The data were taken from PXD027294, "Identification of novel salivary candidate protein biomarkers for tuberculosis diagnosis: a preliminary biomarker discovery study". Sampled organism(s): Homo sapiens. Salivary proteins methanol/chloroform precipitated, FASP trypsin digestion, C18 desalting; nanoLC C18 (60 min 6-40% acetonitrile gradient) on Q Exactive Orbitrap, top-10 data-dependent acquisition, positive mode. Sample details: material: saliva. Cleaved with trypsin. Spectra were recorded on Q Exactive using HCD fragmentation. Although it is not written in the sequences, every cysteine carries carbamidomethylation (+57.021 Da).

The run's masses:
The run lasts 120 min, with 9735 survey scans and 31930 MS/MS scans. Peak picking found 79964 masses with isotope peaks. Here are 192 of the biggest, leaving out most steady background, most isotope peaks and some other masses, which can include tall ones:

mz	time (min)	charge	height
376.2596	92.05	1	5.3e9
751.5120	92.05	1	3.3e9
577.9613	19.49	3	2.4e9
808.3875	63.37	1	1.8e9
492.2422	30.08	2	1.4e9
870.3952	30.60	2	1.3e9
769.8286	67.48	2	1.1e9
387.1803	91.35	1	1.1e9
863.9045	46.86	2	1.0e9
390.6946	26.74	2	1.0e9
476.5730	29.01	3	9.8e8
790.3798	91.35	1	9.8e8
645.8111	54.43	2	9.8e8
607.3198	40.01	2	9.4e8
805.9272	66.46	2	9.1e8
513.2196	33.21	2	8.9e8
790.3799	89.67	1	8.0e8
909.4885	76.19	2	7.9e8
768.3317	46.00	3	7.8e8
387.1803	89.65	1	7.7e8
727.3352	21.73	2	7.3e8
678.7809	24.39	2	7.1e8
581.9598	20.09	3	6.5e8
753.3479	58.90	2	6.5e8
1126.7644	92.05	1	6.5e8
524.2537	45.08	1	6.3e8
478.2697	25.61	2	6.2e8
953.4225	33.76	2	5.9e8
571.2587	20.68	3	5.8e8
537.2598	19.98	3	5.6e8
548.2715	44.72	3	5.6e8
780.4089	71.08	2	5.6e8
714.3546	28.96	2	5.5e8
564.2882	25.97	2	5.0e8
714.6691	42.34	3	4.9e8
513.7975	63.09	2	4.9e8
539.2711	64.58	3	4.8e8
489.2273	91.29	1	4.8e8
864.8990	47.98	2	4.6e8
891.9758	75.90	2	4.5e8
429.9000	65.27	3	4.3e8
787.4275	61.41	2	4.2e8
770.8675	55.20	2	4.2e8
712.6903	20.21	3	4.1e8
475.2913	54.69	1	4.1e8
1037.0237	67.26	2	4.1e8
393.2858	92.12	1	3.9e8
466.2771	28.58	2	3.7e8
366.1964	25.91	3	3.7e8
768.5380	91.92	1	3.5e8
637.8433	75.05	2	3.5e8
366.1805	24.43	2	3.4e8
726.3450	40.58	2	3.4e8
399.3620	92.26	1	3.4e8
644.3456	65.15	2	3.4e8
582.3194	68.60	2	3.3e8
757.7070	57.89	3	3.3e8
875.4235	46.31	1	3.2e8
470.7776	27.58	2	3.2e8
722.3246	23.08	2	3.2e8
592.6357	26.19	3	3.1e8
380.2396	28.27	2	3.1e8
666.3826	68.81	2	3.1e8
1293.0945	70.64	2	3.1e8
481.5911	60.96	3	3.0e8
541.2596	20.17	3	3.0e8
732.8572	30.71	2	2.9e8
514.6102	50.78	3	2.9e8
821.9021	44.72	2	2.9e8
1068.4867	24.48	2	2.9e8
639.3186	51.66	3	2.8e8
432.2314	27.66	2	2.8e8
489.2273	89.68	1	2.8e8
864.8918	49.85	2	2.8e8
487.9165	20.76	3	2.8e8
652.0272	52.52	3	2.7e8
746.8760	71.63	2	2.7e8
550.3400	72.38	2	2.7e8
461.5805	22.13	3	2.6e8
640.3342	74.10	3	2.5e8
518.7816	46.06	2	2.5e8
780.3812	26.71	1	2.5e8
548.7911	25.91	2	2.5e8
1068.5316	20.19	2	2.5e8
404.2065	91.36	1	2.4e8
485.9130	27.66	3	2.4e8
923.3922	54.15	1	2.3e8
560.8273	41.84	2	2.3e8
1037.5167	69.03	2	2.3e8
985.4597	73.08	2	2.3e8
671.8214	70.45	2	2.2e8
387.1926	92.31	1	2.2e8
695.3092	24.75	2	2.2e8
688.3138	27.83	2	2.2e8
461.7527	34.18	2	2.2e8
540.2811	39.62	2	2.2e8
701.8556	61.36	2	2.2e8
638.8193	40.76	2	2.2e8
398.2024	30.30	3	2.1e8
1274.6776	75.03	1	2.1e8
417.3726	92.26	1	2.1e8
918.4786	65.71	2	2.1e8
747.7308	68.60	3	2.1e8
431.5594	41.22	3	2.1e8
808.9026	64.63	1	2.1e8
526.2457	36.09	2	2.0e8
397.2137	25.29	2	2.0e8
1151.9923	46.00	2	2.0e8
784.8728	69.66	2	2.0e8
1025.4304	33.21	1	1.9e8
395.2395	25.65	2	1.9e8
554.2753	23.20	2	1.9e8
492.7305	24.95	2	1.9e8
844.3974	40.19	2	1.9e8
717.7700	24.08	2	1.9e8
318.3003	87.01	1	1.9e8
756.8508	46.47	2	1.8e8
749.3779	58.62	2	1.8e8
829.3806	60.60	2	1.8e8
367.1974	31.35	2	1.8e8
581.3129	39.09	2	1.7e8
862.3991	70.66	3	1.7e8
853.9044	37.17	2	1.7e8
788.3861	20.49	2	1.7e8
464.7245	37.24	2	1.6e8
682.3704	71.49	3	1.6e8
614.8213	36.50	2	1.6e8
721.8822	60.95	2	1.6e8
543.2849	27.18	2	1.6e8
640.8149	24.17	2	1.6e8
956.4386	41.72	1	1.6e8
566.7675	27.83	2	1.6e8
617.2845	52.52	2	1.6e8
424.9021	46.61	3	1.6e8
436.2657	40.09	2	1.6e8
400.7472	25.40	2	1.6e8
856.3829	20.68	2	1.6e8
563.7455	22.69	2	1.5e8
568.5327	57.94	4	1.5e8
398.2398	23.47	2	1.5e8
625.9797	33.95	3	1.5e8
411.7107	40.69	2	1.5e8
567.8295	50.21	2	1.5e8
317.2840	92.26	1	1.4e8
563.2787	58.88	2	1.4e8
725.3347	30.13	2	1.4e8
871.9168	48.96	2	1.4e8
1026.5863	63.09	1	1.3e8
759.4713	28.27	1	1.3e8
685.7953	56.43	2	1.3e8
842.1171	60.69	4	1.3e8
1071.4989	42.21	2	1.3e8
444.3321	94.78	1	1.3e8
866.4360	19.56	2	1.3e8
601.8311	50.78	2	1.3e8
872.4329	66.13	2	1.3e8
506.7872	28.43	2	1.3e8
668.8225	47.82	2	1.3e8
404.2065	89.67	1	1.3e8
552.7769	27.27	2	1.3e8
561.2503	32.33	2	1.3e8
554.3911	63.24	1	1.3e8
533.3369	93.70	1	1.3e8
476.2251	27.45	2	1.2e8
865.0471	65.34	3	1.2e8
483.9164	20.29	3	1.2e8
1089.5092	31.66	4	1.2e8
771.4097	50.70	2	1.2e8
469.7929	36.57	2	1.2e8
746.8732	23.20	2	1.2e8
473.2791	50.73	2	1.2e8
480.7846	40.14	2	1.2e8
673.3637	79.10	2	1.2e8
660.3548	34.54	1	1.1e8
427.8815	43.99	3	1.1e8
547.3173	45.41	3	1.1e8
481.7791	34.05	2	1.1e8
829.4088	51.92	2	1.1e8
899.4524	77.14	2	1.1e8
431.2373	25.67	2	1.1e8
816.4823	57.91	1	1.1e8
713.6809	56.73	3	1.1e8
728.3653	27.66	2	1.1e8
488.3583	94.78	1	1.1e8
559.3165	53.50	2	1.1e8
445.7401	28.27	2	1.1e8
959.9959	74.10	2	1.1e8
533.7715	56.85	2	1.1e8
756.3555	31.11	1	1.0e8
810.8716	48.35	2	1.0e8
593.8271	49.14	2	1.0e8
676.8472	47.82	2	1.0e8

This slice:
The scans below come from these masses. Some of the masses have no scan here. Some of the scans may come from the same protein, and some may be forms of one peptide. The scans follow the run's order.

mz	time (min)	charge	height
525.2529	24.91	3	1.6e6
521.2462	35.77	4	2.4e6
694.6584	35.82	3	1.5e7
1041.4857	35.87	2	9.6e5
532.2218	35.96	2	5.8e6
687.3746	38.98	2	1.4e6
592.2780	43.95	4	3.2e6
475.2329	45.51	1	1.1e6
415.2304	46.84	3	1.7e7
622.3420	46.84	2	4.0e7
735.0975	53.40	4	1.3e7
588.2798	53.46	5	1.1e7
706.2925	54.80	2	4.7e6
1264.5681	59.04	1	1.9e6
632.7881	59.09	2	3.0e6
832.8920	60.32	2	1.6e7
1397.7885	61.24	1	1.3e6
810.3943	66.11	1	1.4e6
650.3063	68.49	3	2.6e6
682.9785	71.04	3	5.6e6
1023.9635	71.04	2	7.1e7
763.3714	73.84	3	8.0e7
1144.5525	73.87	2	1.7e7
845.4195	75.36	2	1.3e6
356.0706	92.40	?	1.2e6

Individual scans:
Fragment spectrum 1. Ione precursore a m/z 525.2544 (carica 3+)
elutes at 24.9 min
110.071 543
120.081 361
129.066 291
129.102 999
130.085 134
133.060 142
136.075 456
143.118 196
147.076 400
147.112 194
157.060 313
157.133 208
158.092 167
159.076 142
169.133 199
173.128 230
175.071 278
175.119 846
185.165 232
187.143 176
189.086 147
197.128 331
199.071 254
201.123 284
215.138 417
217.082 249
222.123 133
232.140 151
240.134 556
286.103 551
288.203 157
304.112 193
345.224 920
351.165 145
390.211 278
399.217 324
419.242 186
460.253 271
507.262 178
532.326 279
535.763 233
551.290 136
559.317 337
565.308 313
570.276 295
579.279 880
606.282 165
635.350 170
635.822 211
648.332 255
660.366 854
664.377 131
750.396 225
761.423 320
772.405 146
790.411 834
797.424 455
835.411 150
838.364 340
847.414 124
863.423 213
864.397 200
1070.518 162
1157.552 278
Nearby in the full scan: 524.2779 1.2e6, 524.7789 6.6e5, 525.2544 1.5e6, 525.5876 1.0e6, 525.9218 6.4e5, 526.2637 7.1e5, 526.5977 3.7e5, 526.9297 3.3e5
Call: SSEISGSEHTVDGIR (confidence 0.99)
From: Carbonic anhydrase 6 (CA6, P23280)
Ion assignments:
ion	m/z
immonium H	110.071
a2+	147.076
b2-H2O+	157.060
y1-NH3+	158.092
internal-IS-CO	173.128
b2+	175.071
y1+	175.119
internal-SE-CO	189.086
internal-SE-H2O	199.071
internal-IS	201.123
internal-SE	217.082
b3-H2O+	286.103
y2+	288.203
b3+	304.112
y3+	345.224
y7-H2O++	390.211
y7++	399.217
y4+	460.253
y10++	535.763
y5+	559.317
y11-H2O++	570.276
y11++	579.279
y12++	635.822
y6+	660.366
y7+	797.424
y10+	1070.518
y11+	1157.552

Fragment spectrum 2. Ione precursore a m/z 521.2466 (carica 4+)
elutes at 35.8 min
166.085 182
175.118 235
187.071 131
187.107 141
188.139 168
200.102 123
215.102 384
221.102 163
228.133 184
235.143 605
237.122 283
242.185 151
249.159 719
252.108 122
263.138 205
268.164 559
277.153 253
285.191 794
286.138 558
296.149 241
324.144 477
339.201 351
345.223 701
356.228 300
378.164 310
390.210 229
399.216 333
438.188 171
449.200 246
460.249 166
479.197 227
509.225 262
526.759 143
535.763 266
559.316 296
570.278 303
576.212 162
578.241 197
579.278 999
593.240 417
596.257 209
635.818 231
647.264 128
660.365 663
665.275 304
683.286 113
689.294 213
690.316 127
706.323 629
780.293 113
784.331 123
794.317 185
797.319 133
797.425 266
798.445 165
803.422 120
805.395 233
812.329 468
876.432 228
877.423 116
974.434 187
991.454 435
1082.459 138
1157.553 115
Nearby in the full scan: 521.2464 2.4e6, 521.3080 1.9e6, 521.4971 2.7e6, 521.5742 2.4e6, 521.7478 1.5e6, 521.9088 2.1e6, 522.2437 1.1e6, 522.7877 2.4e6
Relative to scan 1, the neutral mass is about 508.22 Da heavier. Recurring here: scan 1's y5+, y6+, y7+, y7++, y10++, y11+, y11++ and y12++. Moved by the same mass: that scan's b2+ to 683.286 (b7+ here), b3+ to 812.329 (b8+ here).
Call: HWGGASSEISGSEHTVDGIR (confidence 0.99)
From: Carbonic anhydrase 6 (CA6, P23280)
Ion assignments:
ion	m/z
y1+	175.118
internal-VD-CO	187.107
internal-VD	215.102
internal-DGI	286.138
a2+	296.149
b2+	324.144
y3+	345.223
y7-H2O++	390.210
y7++	399.216
b4+	438.188
y4+	460.249
b5+	509.225
y10-H2O++	526.759
y10++	535.763
y5+	559.316
y11-H2O++	570.278
b6-H2O+	578.241
y11++	579.278
b6+	596.257
y12++	635.818
y6+	660.365
b7-H2O+	665.275
b7+	683.286
a8+	784.331
b8-H2O+	794.317
y7+	797.425
b8+	812.329
y11+	1157.553

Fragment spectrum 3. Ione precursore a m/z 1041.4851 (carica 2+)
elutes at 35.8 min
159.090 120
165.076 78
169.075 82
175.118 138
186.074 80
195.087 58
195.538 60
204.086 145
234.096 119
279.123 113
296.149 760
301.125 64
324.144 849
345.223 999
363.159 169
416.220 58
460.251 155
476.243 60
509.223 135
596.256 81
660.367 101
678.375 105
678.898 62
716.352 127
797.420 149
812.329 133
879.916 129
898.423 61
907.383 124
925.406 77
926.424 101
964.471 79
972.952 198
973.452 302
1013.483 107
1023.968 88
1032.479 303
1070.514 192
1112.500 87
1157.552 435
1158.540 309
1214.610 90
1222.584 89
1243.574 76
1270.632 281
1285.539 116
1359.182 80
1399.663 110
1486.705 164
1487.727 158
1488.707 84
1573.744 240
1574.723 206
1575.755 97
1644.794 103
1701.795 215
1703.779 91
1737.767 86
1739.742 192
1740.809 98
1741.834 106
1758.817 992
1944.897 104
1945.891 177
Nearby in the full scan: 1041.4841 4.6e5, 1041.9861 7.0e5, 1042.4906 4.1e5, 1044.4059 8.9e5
The same neutral mass as scan 2, at another charge and at about the same time. Recurring here: scan 2's b6+, b8+, y1+, y3+, y4+, y6+, y7+ and y11+.
Call: HWGGASSEISGSEHTVDGIR (confidence 0.99)
From: Carbonic anhydrase 6 (CA6, P23280)
Ion assignments:
ion	m/z
immonium W	159.090
y1+	175.118
a2+	296.149
b2+	324.144
y3+	345.223
b3-H2O+	363.159
y4+	460.251
b5+	509.223
b6+	596.256
y6+	660.367
y7+	797.420
b8+	812.329
y18++	879.916
b9+	925.406
y19++	972.952
y19++ iso1	973.452
y9+	1013.483
precursor-H2O++	1032.479
y10+	1070.514
y11+	1157.552
y12+	1270.632
b13+	1285.539
y13+	1399.663
y14+	1486.705
y15+	1573.744
y16+	1644.794
y17+	1701.795
y18-H2O+	1740.809
y18+	1758.817
y19+	1944.897
y19+ iso1	1945.891

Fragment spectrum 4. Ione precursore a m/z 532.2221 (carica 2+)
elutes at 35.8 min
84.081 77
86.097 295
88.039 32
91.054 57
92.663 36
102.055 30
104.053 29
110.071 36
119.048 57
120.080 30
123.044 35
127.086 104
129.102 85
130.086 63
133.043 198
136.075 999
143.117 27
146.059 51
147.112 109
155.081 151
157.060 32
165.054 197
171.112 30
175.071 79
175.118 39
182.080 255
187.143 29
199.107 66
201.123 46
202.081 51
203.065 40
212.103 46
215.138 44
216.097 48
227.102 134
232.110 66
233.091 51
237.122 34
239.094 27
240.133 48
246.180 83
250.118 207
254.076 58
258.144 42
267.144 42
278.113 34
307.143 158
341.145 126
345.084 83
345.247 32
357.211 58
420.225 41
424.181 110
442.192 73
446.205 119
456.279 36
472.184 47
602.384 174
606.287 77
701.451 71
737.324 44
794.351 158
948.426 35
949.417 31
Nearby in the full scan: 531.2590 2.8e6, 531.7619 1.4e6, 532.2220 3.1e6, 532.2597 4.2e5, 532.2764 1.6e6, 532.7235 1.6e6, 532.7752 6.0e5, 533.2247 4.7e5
Call: no reliable match

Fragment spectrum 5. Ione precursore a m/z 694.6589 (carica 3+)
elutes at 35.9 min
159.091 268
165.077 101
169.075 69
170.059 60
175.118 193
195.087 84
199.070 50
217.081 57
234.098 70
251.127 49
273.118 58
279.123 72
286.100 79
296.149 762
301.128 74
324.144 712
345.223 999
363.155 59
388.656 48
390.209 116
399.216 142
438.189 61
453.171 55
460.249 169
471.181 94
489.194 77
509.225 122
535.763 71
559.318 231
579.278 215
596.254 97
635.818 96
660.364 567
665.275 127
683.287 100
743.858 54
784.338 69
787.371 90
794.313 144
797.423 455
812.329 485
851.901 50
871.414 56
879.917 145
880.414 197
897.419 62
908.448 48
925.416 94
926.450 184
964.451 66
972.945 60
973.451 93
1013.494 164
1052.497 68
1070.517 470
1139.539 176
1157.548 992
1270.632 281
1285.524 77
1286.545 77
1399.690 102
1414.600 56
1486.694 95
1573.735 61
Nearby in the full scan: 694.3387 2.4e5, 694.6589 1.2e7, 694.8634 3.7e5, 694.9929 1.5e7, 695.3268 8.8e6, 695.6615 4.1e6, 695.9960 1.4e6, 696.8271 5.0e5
The same neutral mass as scan 3, in a different charge state and at about the same time. Shared peaks include scan 3's y9+, y10+, y11+, y12+, y14+, y15+, y18++ and y19++.
Call: HWGGASSEISGSEHTVDGIR (confidence 0.99)
From: Carbonic anhydrase 6 (CA6, P23280)
Ion assignments:
ion	m/z
immonium W	159.091
y1+	175.118
internal-SE-H2O	199.070
internal-SE	217.081
internal-GGAS	273.118
a2+	296.149
internal-WGG	301.128
b2+	324.144
y3+	345.223
b3-H2O+	363.155
y7-H2O++	390.209
y7++	399.216
b4+	438.189
y4+	460.249
b5+	509.225
y10++	535.763
y5+	559.318
y11++	579.278
b6+	596.254
y12++	635.818
y6+	660.364
b7-H2O+	665.275
b7+	683.287
y14++	743.858
a8+	784.338
y15++	787.371
b8-H2O+	794.313
y7+	797.423
b8+	812.329
y18++	879.917
y18++ iso1	880.414
a9+	897.419
y8-H2O+	908.448
b9+	925.416
y19++	972.945
y19++ iso1	973.451
y9+	1013.494
y10+	1070.517
y11-H2O+	1139.539
y11+	1157.548
y12+	1270.632
y14+	1486.694
y15+	1573.735

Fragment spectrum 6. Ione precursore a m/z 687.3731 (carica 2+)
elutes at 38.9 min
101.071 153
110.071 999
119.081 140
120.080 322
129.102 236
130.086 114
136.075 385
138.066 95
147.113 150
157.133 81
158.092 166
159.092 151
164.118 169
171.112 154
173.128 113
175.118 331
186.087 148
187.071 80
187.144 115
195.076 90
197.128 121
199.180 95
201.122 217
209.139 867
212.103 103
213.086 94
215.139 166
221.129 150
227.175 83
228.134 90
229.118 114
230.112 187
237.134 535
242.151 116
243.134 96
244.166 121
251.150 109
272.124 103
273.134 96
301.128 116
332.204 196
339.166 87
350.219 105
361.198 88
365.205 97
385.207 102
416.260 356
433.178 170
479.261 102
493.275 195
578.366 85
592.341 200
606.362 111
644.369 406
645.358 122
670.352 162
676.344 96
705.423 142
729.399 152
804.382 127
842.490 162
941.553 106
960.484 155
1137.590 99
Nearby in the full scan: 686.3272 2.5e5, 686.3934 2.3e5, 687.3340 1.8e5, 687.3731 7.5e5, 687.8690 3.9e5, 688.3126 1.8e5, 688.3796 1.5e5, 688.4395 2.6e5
Call: HVIEIHIVHYN (confidence 0.98)
From: Carbonic anhydrase 6 (CA6, P23280)
Ion assignments:
ion	m/z
immonium H	110.071
immonium Y	136.075
a2+	209.139
b2+	237.134
b3-H2O+	332.204
b3+	350.219
b6++	365.205
y3+	433.178
b4+	479.261
internal-IEIH	493.275
b5+	592.341
b6+	729.399
b7+	842.490
b8+	941.553
y9+	1137.590

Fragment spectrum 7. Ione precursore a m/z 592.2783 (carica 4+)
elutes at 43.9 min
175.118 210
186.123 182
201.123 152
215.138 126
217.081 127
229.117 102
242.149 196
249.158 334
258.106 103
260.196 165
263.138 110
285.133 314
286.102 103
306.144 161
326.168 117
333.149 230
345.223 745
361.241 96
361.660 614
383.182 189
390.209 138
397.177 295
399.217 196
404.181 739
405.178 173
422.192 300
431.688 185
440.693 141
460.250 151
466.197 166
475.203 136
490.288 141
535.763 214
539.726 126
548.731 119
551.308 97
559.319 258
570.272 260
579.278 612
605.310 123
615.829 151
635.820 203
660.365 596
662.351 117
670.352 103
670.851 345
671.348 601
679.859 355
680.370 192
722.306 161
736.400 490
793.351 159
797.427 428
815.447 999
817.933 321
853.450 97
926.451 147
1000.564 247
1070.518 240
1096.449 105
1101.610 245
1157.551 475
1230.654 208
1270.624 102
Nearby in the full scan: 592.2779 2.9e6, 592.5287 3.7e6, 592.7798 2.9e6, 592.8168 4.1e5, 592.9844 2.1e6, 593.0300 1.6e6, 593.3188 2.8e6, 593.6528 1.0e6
Relative to scan 2, this peptide measures about 284.13 Da heavier. Shared peaks include that scan's y5+, y6+, y7+, y7++, y10++, y11+, y11++ and y12++. Moved by the same mass: that scan's b4+ to 722.306 (b6+ here), b5+ to 793.351 (b7+ here), b8+ to 1096.449 (b10+ here).
Call: HFHWGGASSEISGSEHTVDGIR (confidence 0.99)
From: Carbonic anhydrase 6 (CA6, P23280)
Ion assignments:
ion	m/z
y1+	175.118
internal-IS	201.123
internal-SE	217.081
b2+	285.133
b5++	333.149
y3+	345.223
b6++	361.660
y7-H2O++	390.209
b7++	397.177
y7++	399.217
b3-H2O+	404.181
b3+	422.192
b8-H2O++	431.688
b8++	440.693
y4+	460.250
b9-H2O++	475.203
y10++	535.763
b10-H2O++	539.726
b10++	548.731
y5+	559.319
y11-H2O++	570.272
y11++	579.278
y12++	635.820
y6+	660.365
b6+	722.306
b7+	793.351
y7+	797.427
y10+	1070.518
b10+	1096.449
y11+	1157.551
y12+	1270.624

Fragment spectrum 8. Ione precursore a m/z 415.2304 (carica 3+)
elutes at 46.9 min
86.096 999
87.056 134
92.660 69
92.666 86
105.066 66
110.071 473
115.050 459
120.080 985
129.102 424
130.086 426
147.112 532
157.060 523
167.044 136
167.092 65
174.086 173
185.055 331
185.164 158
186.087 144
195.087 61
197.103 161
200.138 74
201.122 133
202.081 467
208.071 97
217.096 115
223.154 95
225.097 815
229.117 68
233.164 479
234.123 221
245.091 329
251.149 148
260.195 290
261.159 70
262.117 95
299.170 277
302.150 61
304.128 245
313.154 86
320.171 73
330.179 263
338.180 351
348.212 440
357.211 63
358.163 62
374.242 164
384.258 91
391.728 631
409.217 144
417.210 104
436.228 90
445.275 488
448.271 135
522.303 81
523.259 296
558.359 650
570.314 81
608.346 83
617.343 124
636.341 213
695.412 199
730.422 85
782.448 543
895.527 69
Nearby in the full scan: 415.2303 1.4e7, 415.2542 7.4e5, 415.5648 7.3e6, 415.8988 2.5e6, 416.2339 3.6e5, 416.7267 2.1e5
Call: SNFISHLANIK (confidence 0.99)
From: Carbonic anhydrase 6 (CA6, P23280)
Ion assignments:
ion	m/z
immonium L/I	86.096
immonium N	87.056
immonium H	110.071
immonium F	120.080
y1-H2O+	129.102
y1-NH3+	130.086
y1+	147.112
a2+	174.086
b2-NH3+	185.055
internal-AN	186.087
internal-SH-CO	197.103
internal-IS	201.122
b2+	202.081
internal-HL-CO	223.154
internal-SH	225.097
internal-FI-CO	233.164
internal-NF-CO	234.123
internal-HL	251.149
y2+	260.195
internal-FI	261.159
internal-NF	262.117
internal-LAN	299.170
internal-ISH-H2O	320.171
internal-ISH	338.180
y6++	348.212
y3-NH3+	357.211
y3+	374.242
y7++	391.728
internal-SHLA	409.217
internal-HLAN	436.228
y4+	445.275
y8++	448.271
y5+	558.359
y10-NH3++	570.314
y6+	695.412
y7+	782.448
y8+	895.527

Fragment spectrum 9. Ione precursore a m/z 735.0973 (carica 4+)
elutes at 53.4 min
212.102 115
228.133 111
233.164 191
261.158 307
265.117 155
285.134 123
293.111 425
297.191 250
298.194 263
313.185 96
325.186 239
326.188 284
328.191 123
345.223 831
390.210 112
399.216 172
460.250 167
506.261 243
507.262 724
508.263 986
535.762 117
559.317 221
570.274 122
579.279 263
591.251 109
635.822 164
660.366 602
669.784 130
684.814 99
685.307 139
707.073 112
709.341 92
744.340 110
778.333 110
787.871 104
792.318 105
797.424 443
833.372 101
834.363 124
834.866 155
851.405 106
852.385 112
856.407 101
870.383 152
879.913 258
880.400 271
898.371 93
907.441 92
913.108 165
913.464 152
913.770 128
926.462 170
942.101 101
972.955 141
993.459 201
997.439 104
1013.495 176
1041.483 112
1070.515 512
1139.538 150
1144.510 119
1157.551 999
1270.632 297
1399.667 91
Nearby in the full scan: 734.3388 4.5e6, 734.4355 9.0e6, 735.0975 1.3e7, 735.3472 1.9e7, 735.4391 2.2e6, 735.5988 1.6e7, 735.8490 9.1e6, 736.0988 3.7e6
Against scan 7, this peptide measures about 571.28 Da heavier. Recurring here: scan 7's y7+, y7++, y10+, y10++, y11+, y11++, y12+ and y12++. Shifted by that mass, divided by the ion's charge: scan 7's b2+ to 856.407 (b7+ here), b3+ to 993.459 (b8+ here), b10++ to 834.363 (b15++ here).
Call: IAQQMHFHWGGASSEISGSEHTVDGIR (confidence 0.99)
From: Carbonic anhydrase 6 (CA6, P23280)
Ion assignments:
ion	m/z
internal-HF	285.134
b3+	313.185
y3-NH3+	328.191
y3+	345.223
y7-H2O++	390.210
y7++	399.216
y4+	460.250
y10++	535.762
y5+	559.317
y11-H2O++	570.274
y11++	579.279
y12++	635.822
y6+	660.366
b6+	709.341
y7+	797.424
b15++	834.363
b15++ iso1	834.866
y17++	851.405
b7+	856.407
y18++	879.913
y8+	926.462
y26+++	942.101
y19++	972.955
b8+	993.459
b19-H2O++	997.439
y9+	1013.495
y20++	1041.483
y10+	1070.515
y11-H2O+	1139.538
y11+	1157.551
y12+	1270.632
y13+	1399.667

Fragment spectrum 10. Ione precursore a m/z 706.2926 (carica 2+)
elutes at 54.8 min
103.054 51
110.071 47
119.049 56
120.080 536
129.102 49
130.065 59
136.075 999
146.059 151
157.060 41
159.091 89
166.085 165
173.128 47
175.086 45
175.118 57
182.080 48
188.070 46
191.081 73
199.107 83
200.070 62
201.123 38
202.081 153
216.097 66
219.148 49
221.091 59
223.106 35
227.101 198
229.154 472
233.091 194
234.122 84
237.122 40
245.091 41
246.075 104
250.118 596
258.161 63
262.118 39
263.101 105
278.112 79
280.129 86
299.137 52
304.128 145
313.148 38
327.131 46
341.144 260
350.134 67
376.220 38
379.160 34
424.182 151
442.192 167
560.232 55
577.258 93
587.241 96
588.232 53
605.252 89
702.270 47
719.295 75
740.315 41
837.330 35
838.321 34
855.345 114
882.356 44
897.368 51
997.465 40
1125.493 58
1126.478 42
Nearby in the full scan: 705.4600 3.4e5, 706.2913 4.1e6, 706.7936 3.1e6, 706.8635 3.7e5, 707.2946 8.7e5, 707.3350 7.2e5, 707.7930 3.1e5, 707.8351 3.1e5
Call: NYPENTYYSNF (confidence 0.80) / something unlisted (confidence 0.20)
From: Carbonic anhydrase 6 (CA6, P23280), if the peptide is right
Ion assignments:
ion	m/z
immonium F	120.080
immonium Y	136.075
y1+	166.085
a2+	250.118
y2-H2O+	262.118
y2-NH3+	263.101
b2+	278.112
y2+	280.129
internal-PEN	341.144
y3-NH3+	350.134
internal-NTY	379.160
internal-PENT	442.192
internal-PENTY	605.252
b6-NH3+	702.270
b6+	719.295
b7+	882.356

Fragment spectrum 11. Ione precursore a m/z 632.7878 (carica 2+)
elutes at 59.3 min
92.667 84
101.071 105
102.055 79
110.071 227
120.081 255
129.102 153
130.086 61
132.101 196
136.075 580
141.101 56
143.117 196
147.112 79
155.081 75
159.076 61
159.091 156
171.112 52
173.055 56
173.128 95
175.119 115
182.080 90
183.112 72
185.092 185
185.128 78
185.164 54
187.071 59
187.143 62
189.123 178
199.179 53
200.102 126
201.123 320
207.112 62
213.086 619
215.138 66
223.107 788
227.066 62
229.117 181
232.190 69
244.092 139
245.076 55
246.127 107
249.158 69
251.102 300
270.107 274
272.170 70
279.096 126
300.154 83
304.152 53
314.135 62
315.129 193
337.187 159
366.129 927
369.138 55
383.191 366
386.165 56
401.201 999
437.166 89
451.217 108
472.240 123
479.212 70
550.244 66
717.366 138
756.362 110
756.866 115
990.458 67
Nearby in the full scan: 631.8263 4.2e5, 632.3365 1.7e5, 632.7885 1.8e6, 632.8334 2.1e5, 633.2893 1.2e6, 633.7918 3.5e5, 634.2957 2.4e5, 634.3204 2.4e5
Call: SYDIAQDAPDGL (confidence 0.99)
From: Carbonic anhydrase 6 (CA6, P23280)
Ion assignments:
ion	m/z
immonium Q	101.071
y1+	132.101
immonium Y	136.075
internal-DA-CO	159.076
y2-H2O+	171.112
internal-DG	173.055
internal-PD-CO	185.092
internal-IA	185.128
internal-DA	187.071
y2+	189.123
internal-AQ	200.102
internal-DI-CO	201.123
internal-PD	213.086
a2+	223.107
internal-DI	229.117
internal-QD	244.092
b2+	251.102
internal-PDG	270.107
internal-YD	279.096
internal-DIA	300.154
y3+	304.152
internal-AQD	315.129
b3+	366.129
y4-H2O+	383.191
internal-AQDA	386.165
y4+	401.201
a4+	451.217
y5+	472.240
b4+	479.212
b5+	550.244

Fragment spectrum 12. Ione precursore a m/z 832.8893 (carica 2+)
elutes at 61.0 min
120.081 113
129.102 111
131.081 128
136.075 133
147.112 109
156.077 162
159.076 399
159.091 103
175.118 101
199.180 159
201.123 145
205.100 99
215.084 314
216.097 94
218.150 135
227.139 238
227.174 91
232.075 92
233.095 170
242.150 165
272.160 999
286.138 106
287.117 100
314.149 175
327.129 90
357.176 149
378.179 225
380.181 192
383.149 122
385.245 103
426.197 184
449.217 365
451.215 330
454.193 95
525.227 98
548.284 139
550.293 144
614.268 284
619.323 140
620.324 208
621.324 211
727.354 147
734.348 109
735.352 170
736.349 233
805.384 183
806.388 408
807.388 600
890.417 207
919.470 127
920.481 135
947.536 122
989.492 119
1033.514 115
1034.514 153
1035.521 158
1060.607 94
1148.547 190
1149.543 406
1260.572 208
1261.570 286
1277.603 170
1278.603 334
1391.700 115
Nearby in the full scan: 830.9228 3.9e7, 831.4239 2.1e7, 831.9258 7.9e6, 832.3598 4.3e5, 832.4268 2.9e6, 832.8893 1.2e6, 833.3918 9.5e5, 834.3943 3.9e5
Call: MTVADGTVYIAQQMH (confidence 0.99)
From: Carbonic anhydrase 6 (CA6, P23280)
Ion assignments:
ion	m/z
immonium Y	136.075
y1+	156.077
a2+	205.100
b2-H2O+	215.084
b2+	233.095
y2+	287.117
b3-H2O+	314.149
y4-H2O+	525.227
y5+	614.268
y6+	727.354
y7+	890.417
y8+	989.492

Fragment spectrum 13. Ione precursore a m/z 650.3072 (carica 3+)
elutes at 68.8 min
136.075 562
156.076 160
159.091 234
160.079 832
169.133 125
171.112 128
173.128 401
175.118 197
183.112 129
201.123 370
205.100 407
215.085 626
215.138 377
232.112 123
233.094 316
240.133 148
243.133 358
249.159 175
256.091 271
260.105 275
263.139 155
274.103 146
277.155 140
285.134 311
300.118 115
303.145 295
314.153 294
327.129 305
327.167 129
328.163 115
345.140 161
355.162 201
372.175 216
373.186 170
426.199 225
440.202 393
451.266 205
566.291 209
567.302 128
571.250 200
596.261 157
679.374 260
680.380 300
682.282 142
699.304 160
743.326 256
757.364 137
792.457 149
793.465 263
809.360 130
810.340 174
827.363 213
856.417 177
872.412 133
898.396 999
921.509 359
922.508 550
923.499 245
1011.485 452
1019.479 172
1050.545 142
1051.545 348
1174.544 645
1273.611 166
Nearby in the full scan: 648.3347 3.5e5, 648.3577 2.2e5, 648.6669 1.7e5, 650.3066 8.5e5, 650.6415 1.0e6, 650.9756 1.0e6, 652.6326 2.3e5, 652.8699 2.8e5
Relative to scan 12, the neutral mass is about 284.14 Da heavier. The peaks in common include that scan's b2+ and y1+. Shifted by that mass: that scan's y2+ to 571.250 (y4+ here), y5+ to 898.396 (y7+ here), y6+ to 1011.485 (y8+ here), y7+ to 1174.544 (y9+ here), y8+ to 1273.611 (y10+ here).
Call: MTVADGTVYIAQQMHFH (confidence 0.99)
From: Carbonic anhydrase 6 (CA6, P23280)
Ion assignments:
ion	m/z
immonium Y	136.075
y1+	156.076
a2+	205.100
b2-H2O+	215.085
b2+	233.094
internal-DGT-H2O	256.091
internal-DGT	274.103
y2-H2O+	285.134
y2+	303.145
b3-H2O+	314.153
internal-AQQ	328.163
internal-ADGT	345.140
y3+	440.202
y4+	571.250
y5-NH3+	682.282
y5+	699.304
b8-H2O+	757.364
y6-NH3+	810.340
y6+	827.363
y7+	898.396
y8+	1011.485
y9+	1174.544
y10+	1273.611

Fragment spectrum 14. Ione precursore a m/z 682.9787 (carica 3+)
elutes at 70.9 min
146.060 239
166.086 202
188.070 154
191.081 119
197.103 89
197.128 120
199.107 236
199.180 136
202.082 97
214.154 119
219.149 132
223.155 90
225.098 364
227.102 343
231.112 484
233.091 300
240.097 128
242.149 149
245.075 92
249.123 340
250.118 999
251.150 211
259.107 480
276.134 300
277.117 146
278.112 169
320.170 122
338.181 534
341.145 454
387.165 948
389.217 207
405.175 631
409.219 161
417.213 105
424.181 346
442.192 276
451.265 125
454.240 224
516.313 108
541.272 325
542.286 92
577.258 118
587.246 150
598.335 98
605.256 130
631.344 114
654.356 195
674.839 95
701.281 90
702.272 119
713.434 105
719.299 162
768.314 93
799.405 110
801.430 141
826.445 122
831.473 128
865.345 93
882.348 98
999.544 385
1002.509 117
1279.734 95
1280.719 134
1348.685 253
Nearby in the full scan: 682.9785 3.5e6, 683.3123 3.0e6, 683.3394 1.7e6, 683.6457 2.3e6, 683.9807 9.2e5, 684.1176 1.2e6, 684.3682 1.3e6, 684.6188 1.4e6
Call: NYPENTYYSNFISHLAN (confidence 0.98)
From: Carbonic anhydrase 6 (CA6, P23280)
Ion assignments:
ion	m/z
a2+	250.118
b2+	278.112
y4+	454.240
y5+	541.272
y6+	654.356
b6-H2O+	701.281
b6-NH3+	702.272
b6+	719.299
y7+	801.430
b7-NH3+	865.345
y9+	1002.509

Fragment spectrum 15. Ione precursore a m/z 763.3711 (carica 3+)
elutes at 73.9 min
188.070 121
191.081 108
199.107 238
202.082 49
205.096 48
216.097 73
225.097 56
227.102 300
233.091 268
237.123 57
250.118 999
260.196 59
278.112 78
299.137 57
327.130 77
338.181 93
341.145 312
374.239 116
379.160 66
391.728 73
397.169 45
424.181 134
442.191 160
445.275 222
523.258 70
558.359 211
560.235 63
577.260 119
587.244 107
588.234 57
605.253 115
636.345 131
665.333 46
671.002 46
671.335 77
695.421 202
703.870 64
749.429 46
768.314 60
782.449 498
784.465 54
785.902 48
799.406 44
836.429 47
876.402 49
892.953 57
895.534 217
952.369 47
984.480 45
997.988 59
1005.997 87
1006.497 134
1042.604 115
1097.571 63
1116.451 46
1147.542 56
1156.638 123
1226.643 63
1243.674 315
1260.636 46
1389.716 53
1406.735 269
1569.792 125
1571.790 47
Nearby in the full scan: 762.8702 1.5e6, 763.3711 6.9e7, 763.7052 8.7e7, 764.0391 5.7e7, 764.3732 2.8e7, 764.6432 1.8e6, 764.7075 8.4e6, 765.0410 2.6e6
Compared with scan 14, this peptide measures about 241.18 Da heavier. Shared peaks include that scan's b2+. Moved by the same mass: that scan's y4+ to 695.421 (y6+ here), y5+ to 782.449 (y7+ here), y6+ to 895.534 (y8+ here), y7+ to 1042.604 (y9+ here), y9+ to 1243.674 (y11+ here).
Call: NYPENTYYSNFISHLANIK (confidence 0.99)
From: Carbonic anhydrase 6 (CA6, P23280)
Ion assignments:
ion	m/z
internal-PE-CO	199.107
internal-SN	202.082
internal-NT	216.097
internal-SH	225.097
internal-PE	227.102
a2+	250.118
y2+	260.196
b2+	278.112
internal-YY-CO	299.137
internal-YY	327.130
internal-ISH	338.181
internal-PEN	341.145
y3+	374.239
internal-NTY	379.160
y7++	391.728
internal-PENT	442.191
y4+	445.275
y5+	558.359
internal-PENTY	605.253
y17+++	671.002
y17+++ iso1	671.335
y6+	695.421
y12++	703.870
internal-PENTYY	768.314
y7+	782.449
y15++	892.953
y8+	895.534
y17++	1005.997
y17++ iso1	1006.497
y9+	1042.604
y10+	1156.638
y11-NH3+	1226.643
y11+	1243.674
y12-NH3+	1389.716
y12+	1406.735
y13+	1569.792

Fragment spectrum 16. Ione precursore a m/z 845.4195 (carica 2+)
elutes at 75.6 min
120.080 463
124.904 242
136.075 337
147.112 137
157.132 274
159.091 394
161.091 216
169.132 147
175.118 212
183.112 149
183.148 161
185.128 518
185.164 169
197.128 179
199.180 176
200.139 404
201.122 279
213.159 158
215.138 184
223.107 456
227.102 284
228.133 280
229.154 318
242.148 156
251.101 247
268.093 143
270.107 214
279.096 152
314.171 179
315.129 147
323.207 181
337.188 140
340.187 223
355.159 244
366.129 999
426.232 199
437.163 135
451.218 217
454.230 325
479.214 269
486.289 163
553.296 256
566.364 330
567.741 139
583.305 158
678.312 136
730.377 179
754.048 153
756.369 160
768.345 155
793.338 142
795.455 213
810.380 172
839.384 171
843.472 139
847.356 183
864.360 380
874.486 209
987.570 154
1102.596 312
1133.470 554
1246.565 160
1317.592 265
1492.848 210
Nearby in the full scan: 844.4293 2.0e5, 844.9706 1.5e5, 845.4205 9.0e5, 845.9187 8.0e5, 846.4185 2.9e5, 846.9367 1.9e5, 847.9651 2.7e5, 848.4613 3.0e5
Against scan 11, this peptide measures about 425.26 Da heavier. The peaks in common include scan 11's b2+, b3+ and b4+.
Call: SYDIAQDAPDGLAVLAA (confidence 0.99)
From: Carbonic anhydrase 6 (CA6, P23280)
Ion assignments:
ion	m/z
immonium Y	136.075
y2+	161.091
a2+	223.107
internal-GLA	242.148
b2+	251.101
internal-PDG	270.107
internal-AQD	315.129
b3+	366.129
a4+	451.218
internal-PDGLA	454.230
b4+	479.214
internal-PDGLAV	553.296
b6+	678.312
b7+	793.338
b8-NH3+	847.356
b8+	864.360
b11+	1133.470
b12+	1246.565
b13+	1317.592

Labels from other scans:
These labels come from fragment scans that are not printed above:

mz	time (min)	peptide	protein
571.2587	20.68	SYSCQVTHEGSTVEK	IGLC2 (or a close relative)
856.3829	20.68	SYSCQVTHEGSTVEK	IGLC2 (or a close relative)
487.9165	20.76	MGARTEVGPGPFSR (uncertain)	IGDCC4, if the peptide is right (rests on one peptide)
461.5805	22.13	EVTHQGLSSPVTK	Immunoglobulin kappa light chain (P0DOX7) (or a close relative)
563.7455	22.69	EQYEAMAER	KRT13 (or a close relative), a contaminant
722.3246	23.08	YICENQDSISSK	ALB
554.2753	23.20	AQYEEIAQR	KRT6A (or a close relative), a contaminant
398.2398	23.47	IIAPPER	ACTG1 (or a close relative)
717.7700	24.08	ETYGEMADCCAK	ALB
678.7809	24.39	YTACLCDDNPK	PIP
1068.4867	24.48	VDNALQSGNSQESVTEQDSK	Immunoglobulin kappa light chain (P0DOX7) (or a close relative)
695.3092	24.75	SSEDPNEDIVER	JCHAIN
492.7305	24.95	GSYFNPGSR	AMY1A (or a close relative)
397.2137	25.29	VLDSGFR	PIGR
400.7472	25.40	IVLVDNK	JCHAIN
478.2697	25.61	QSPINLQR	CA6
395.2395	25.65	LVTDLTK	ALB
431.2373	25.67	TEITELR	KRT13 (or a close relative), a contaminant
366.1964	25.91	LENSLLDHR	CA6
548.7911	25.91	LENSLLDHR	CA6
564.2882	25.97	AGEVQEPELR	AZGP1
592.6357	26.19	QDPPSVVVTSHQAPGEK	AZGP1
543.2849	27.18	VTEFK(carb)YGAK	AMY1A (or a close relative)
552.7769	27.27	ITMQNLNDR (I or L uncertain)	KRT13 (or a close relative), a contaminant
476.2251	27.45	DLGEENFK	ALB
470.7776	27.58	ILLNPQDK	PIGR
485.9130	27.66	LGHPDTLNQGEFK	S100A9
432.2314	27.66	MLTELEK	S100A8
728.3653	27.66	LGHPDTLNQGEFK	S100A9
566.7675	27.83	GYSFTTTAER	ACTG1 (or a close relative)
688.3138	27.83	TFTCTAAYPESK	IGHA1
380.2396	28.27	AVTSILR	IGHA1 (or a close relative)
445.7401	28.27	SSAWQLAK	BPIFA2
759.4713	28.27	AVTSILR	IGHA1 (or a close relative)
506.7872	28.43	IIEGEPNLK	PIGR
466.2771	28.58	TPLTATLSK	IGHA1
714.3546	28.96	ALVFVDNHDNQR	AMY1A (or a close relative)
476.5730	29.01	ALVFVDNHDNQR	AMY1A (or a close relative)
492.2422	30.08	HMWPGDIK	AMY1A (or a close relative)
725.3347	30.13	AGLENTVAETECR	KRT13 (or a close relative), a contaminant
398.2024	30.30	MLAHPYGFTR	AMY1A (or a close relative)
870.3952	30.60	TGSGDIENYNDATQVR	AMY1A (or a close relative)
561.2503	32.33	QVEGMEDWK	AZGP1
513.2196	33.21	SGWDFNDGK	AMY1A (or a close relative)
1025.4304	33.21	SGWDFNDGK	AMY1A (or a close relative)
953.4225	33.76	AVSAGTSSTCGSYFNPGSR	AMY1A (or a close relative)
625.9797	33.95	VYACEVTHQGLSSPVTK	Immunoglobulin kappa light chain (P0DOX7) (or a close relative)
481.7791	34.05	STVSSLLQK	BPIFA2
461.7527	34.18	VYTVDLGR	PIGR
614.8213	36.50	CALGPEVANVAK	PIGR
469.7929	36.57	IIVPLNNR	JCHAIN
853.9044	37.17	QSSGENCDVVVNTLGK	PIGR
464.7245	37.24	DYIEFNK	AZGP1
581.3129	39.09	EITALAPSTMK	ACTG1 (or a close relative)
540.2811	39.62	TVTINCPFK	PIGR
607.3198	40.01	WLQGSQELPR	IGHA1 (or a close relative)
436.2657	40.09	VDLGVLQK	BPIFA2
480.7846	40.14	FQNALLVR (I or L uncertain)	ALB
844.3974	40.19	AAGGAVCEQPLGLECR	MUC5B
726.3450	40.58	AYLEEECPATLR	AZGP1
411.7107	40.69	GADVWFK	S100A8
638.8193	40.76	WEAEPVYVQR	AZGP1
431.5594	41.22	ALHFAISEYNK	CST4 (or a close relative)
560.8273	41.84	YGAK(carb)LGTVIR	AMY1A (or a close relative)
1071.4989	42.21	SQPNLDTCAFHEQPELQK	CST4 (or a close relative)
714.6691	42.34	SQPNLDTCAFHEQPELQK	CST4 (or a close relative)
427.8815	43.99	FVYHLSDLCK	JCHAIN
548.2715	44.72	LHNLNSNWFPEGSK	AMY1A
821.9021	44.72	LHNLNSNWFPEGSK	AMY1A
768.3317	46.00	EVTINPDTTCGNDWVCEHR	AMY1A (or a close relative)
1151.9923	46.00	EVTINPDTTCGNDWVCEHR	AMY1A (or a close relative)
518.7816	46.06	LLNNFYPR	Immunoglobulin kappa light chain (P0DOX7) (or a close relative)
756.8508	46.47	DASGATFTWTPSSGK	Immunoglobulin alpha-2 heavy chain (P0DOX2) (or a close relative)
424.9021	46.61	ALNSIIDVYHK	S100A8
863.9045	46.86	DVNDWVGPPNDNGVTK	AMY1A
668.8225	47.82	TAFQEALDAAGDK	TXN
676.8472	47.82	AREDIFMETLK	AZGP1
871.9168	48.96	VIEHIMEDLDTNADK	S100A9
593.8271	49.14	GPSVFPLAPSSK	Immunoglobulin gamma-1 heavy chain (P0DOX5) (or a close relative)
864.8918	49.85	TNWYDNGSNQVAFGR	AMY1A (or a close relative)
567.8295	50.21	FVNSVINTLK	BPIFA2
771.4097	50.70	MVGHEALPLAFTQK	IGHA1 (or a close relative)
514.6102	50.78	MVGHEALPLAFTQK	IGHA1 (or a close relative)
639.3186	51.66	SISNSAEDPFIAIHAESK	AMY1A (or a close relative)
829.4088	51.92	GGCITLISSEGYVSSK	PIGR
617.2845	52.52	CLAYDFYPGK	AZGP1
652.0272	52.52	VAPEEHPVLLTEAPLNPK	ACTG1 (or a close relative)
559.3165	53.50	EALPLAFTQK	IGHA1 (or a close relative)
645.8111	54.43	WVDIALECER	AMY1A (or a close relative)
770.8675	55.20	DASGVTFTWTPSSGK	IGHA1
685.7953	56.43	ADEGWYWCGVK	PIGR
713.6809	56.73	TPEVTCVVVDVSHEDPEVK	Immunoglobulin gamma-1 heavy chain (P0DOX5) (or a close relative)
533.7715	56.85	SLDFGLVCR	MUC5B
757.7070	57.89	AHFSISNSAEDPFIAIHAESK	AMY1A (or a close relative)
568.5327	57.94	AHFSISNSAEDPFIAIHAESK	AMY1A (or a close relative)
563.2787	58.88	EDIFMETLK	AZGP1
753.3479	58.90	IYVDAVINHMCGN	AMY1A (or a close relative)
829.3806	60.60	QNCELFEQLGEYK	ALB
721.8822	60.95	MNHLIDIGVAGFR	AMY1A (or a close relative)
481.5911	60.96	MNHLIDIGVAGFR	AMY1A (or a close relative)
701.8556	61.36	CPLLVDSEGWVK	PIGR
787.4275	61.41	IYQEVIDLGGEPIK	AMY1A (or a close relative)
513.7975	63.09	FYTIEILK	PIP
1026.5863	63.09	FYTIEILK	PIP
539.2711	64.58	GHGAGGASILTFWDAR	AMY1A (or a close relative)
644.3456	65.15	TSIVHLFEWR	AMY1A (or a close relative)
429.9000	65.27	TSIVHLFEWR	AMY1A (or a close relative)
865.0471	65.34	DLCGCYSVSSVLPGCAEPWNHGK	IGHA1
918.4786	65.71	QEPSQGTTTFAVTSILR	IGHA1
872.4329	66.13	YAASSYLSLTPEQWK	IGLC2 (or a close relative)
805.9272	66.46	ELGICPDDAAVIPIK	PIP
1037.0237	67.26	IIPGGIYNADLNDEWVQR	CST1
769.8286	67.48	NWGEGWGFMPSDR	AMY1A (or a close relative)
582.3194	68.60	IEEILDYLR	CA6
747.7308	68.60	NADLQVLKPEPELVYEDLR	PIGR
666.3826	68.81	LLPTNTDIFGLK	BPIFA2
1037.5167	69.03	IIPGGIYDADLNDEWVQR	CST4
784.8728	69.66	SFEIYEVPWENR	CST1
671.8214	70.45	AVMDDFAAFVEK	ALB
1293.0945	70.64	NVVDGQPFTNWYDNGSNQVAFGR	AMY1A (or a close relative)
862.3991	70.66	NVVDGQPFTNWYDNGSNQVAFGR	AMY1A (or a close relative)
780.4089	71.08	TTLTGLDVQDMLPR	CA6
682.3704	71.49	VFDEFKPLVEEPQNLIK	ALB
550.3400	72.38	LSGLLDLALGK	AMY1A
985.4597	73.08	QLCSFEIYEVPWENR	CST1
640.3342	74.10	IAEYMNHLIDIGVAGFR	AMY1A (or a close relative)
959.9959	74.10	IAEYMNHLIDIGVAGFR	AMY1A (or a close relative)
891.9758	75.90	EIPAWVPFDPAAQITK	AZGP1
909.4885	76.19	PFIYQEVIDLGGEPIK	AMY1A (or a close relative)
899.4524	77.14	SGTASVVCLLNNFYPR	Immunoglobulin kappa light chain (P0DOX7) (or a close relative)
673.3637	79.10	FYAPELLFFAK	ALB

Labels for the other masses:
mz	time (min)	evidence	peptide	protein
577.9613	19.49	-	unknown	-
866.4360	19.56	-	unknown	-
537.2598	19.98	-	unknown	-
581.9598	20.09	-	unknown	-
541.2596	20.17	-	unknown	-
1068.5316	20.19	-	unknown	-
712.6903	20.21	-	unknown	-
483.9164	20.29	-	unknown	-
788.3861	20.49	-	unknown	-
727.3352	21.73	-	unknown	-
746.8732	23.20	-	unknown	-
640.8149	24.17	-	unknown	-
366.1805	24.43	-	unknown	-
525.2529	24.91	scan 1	SSEISGSEHTVDGIR	CA6
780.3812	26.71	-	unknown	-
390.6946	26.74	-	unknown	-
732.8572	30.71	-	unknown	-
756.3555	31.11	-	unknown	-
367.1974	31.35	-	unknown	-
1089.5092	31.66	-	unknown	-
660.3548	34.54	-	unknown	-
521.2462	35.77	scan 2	HWGGASSEISGSEHTVDGIR	CA6
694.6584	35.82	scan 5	HWGGASSEISGSEHTVDGIR	CA6
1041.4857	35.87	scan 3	HWGGASSEISGSEHTVDGIR	CA6
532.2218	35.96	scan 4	unknown	-
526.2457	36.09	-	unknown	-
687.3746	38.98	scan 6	HVIEIHIVHYN	CA6
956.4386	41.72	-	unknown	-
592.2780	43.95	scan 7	HFHWGGASSEISGSEHTVDGIR	CA6
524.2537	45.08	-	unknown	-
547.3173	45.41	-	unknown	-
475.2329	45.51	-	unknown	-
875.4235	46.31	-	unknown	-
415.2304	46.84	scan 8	SNFISHLANIK	CA6
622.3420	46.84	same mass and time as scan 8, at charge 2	SNFISHLANIK	CA6
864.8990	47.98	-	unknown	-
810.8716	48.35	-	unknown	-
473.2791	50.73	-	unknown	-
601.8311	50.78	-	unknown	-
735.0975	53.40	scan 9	IAQQMHFHWGGASSEISGSEHTVDGIR	CA6
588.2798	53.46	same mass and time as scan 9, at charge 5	IAQQMHFHWGGASSEISGSEHTVDGIR	CA6
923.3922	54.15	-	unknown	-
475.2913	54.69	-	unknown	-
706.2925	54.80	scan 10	NYPENTYYSNF (uncertain)	CA6, if the peptide is right
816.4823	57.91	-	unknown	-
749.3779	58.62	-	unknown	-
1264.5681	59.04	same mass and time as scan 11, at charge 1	SYDIAQDAPDGL	CA6
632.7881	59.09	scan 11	SYDIAQDAPDGL	CA6
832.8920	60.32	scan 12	MTVADGTVYIAQQMH	CA6
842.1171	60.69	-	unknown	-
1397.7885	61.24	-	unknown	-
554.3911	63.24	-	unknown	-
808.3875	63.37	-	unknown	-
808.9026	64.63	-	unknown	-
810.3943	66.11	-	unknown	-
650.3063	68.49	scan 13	MTVADGTVYIAQQMHFH	CA6
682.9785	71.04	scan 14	NYPENTYYSNFISHLAN	CA6
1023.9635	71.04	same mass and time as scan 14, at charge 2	NYPENTYYSNFISHLAN	CA6
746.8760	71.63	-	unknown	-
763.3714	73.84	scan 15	NYPENTYYSNFISHLANIK	CA6
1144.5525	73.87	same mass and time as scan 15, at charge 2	NYPENTYYSNFISHLANIK	CA6
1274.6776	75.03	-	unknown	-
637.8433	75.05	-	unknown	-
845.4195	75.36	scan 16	SYDIAQDAPDGLAVLAA	CA6
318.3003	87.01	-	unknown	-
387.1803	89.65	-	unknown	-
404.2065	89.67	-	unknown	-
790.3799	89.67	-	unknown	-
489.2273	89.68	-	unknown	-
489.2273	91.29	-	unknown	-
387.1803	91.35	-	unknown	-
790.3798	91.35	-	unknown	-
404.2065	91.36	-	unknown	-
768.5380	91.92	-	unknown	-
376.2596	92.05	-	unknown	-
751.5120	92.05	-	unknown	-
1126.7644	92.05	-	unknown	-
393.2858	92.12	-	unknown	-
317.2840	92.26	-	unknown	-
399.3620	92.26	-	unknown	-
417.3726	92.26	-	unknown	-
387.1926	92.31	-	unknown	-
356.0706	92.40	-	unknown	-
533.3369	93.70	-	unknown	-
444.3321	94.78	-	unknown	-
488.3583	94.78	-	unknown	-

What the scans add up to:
- Scans 1, 2, 3, 5, 6, 7, 8, 9, 11, 12, 13, 14, 15 and 16: 12 peptides of Carbonic anhydrase 6 (CA6, P23280). These scans cover residues 97-143, 148-164 and 170-188 of its 308 residues. Scan 10 may belong here too.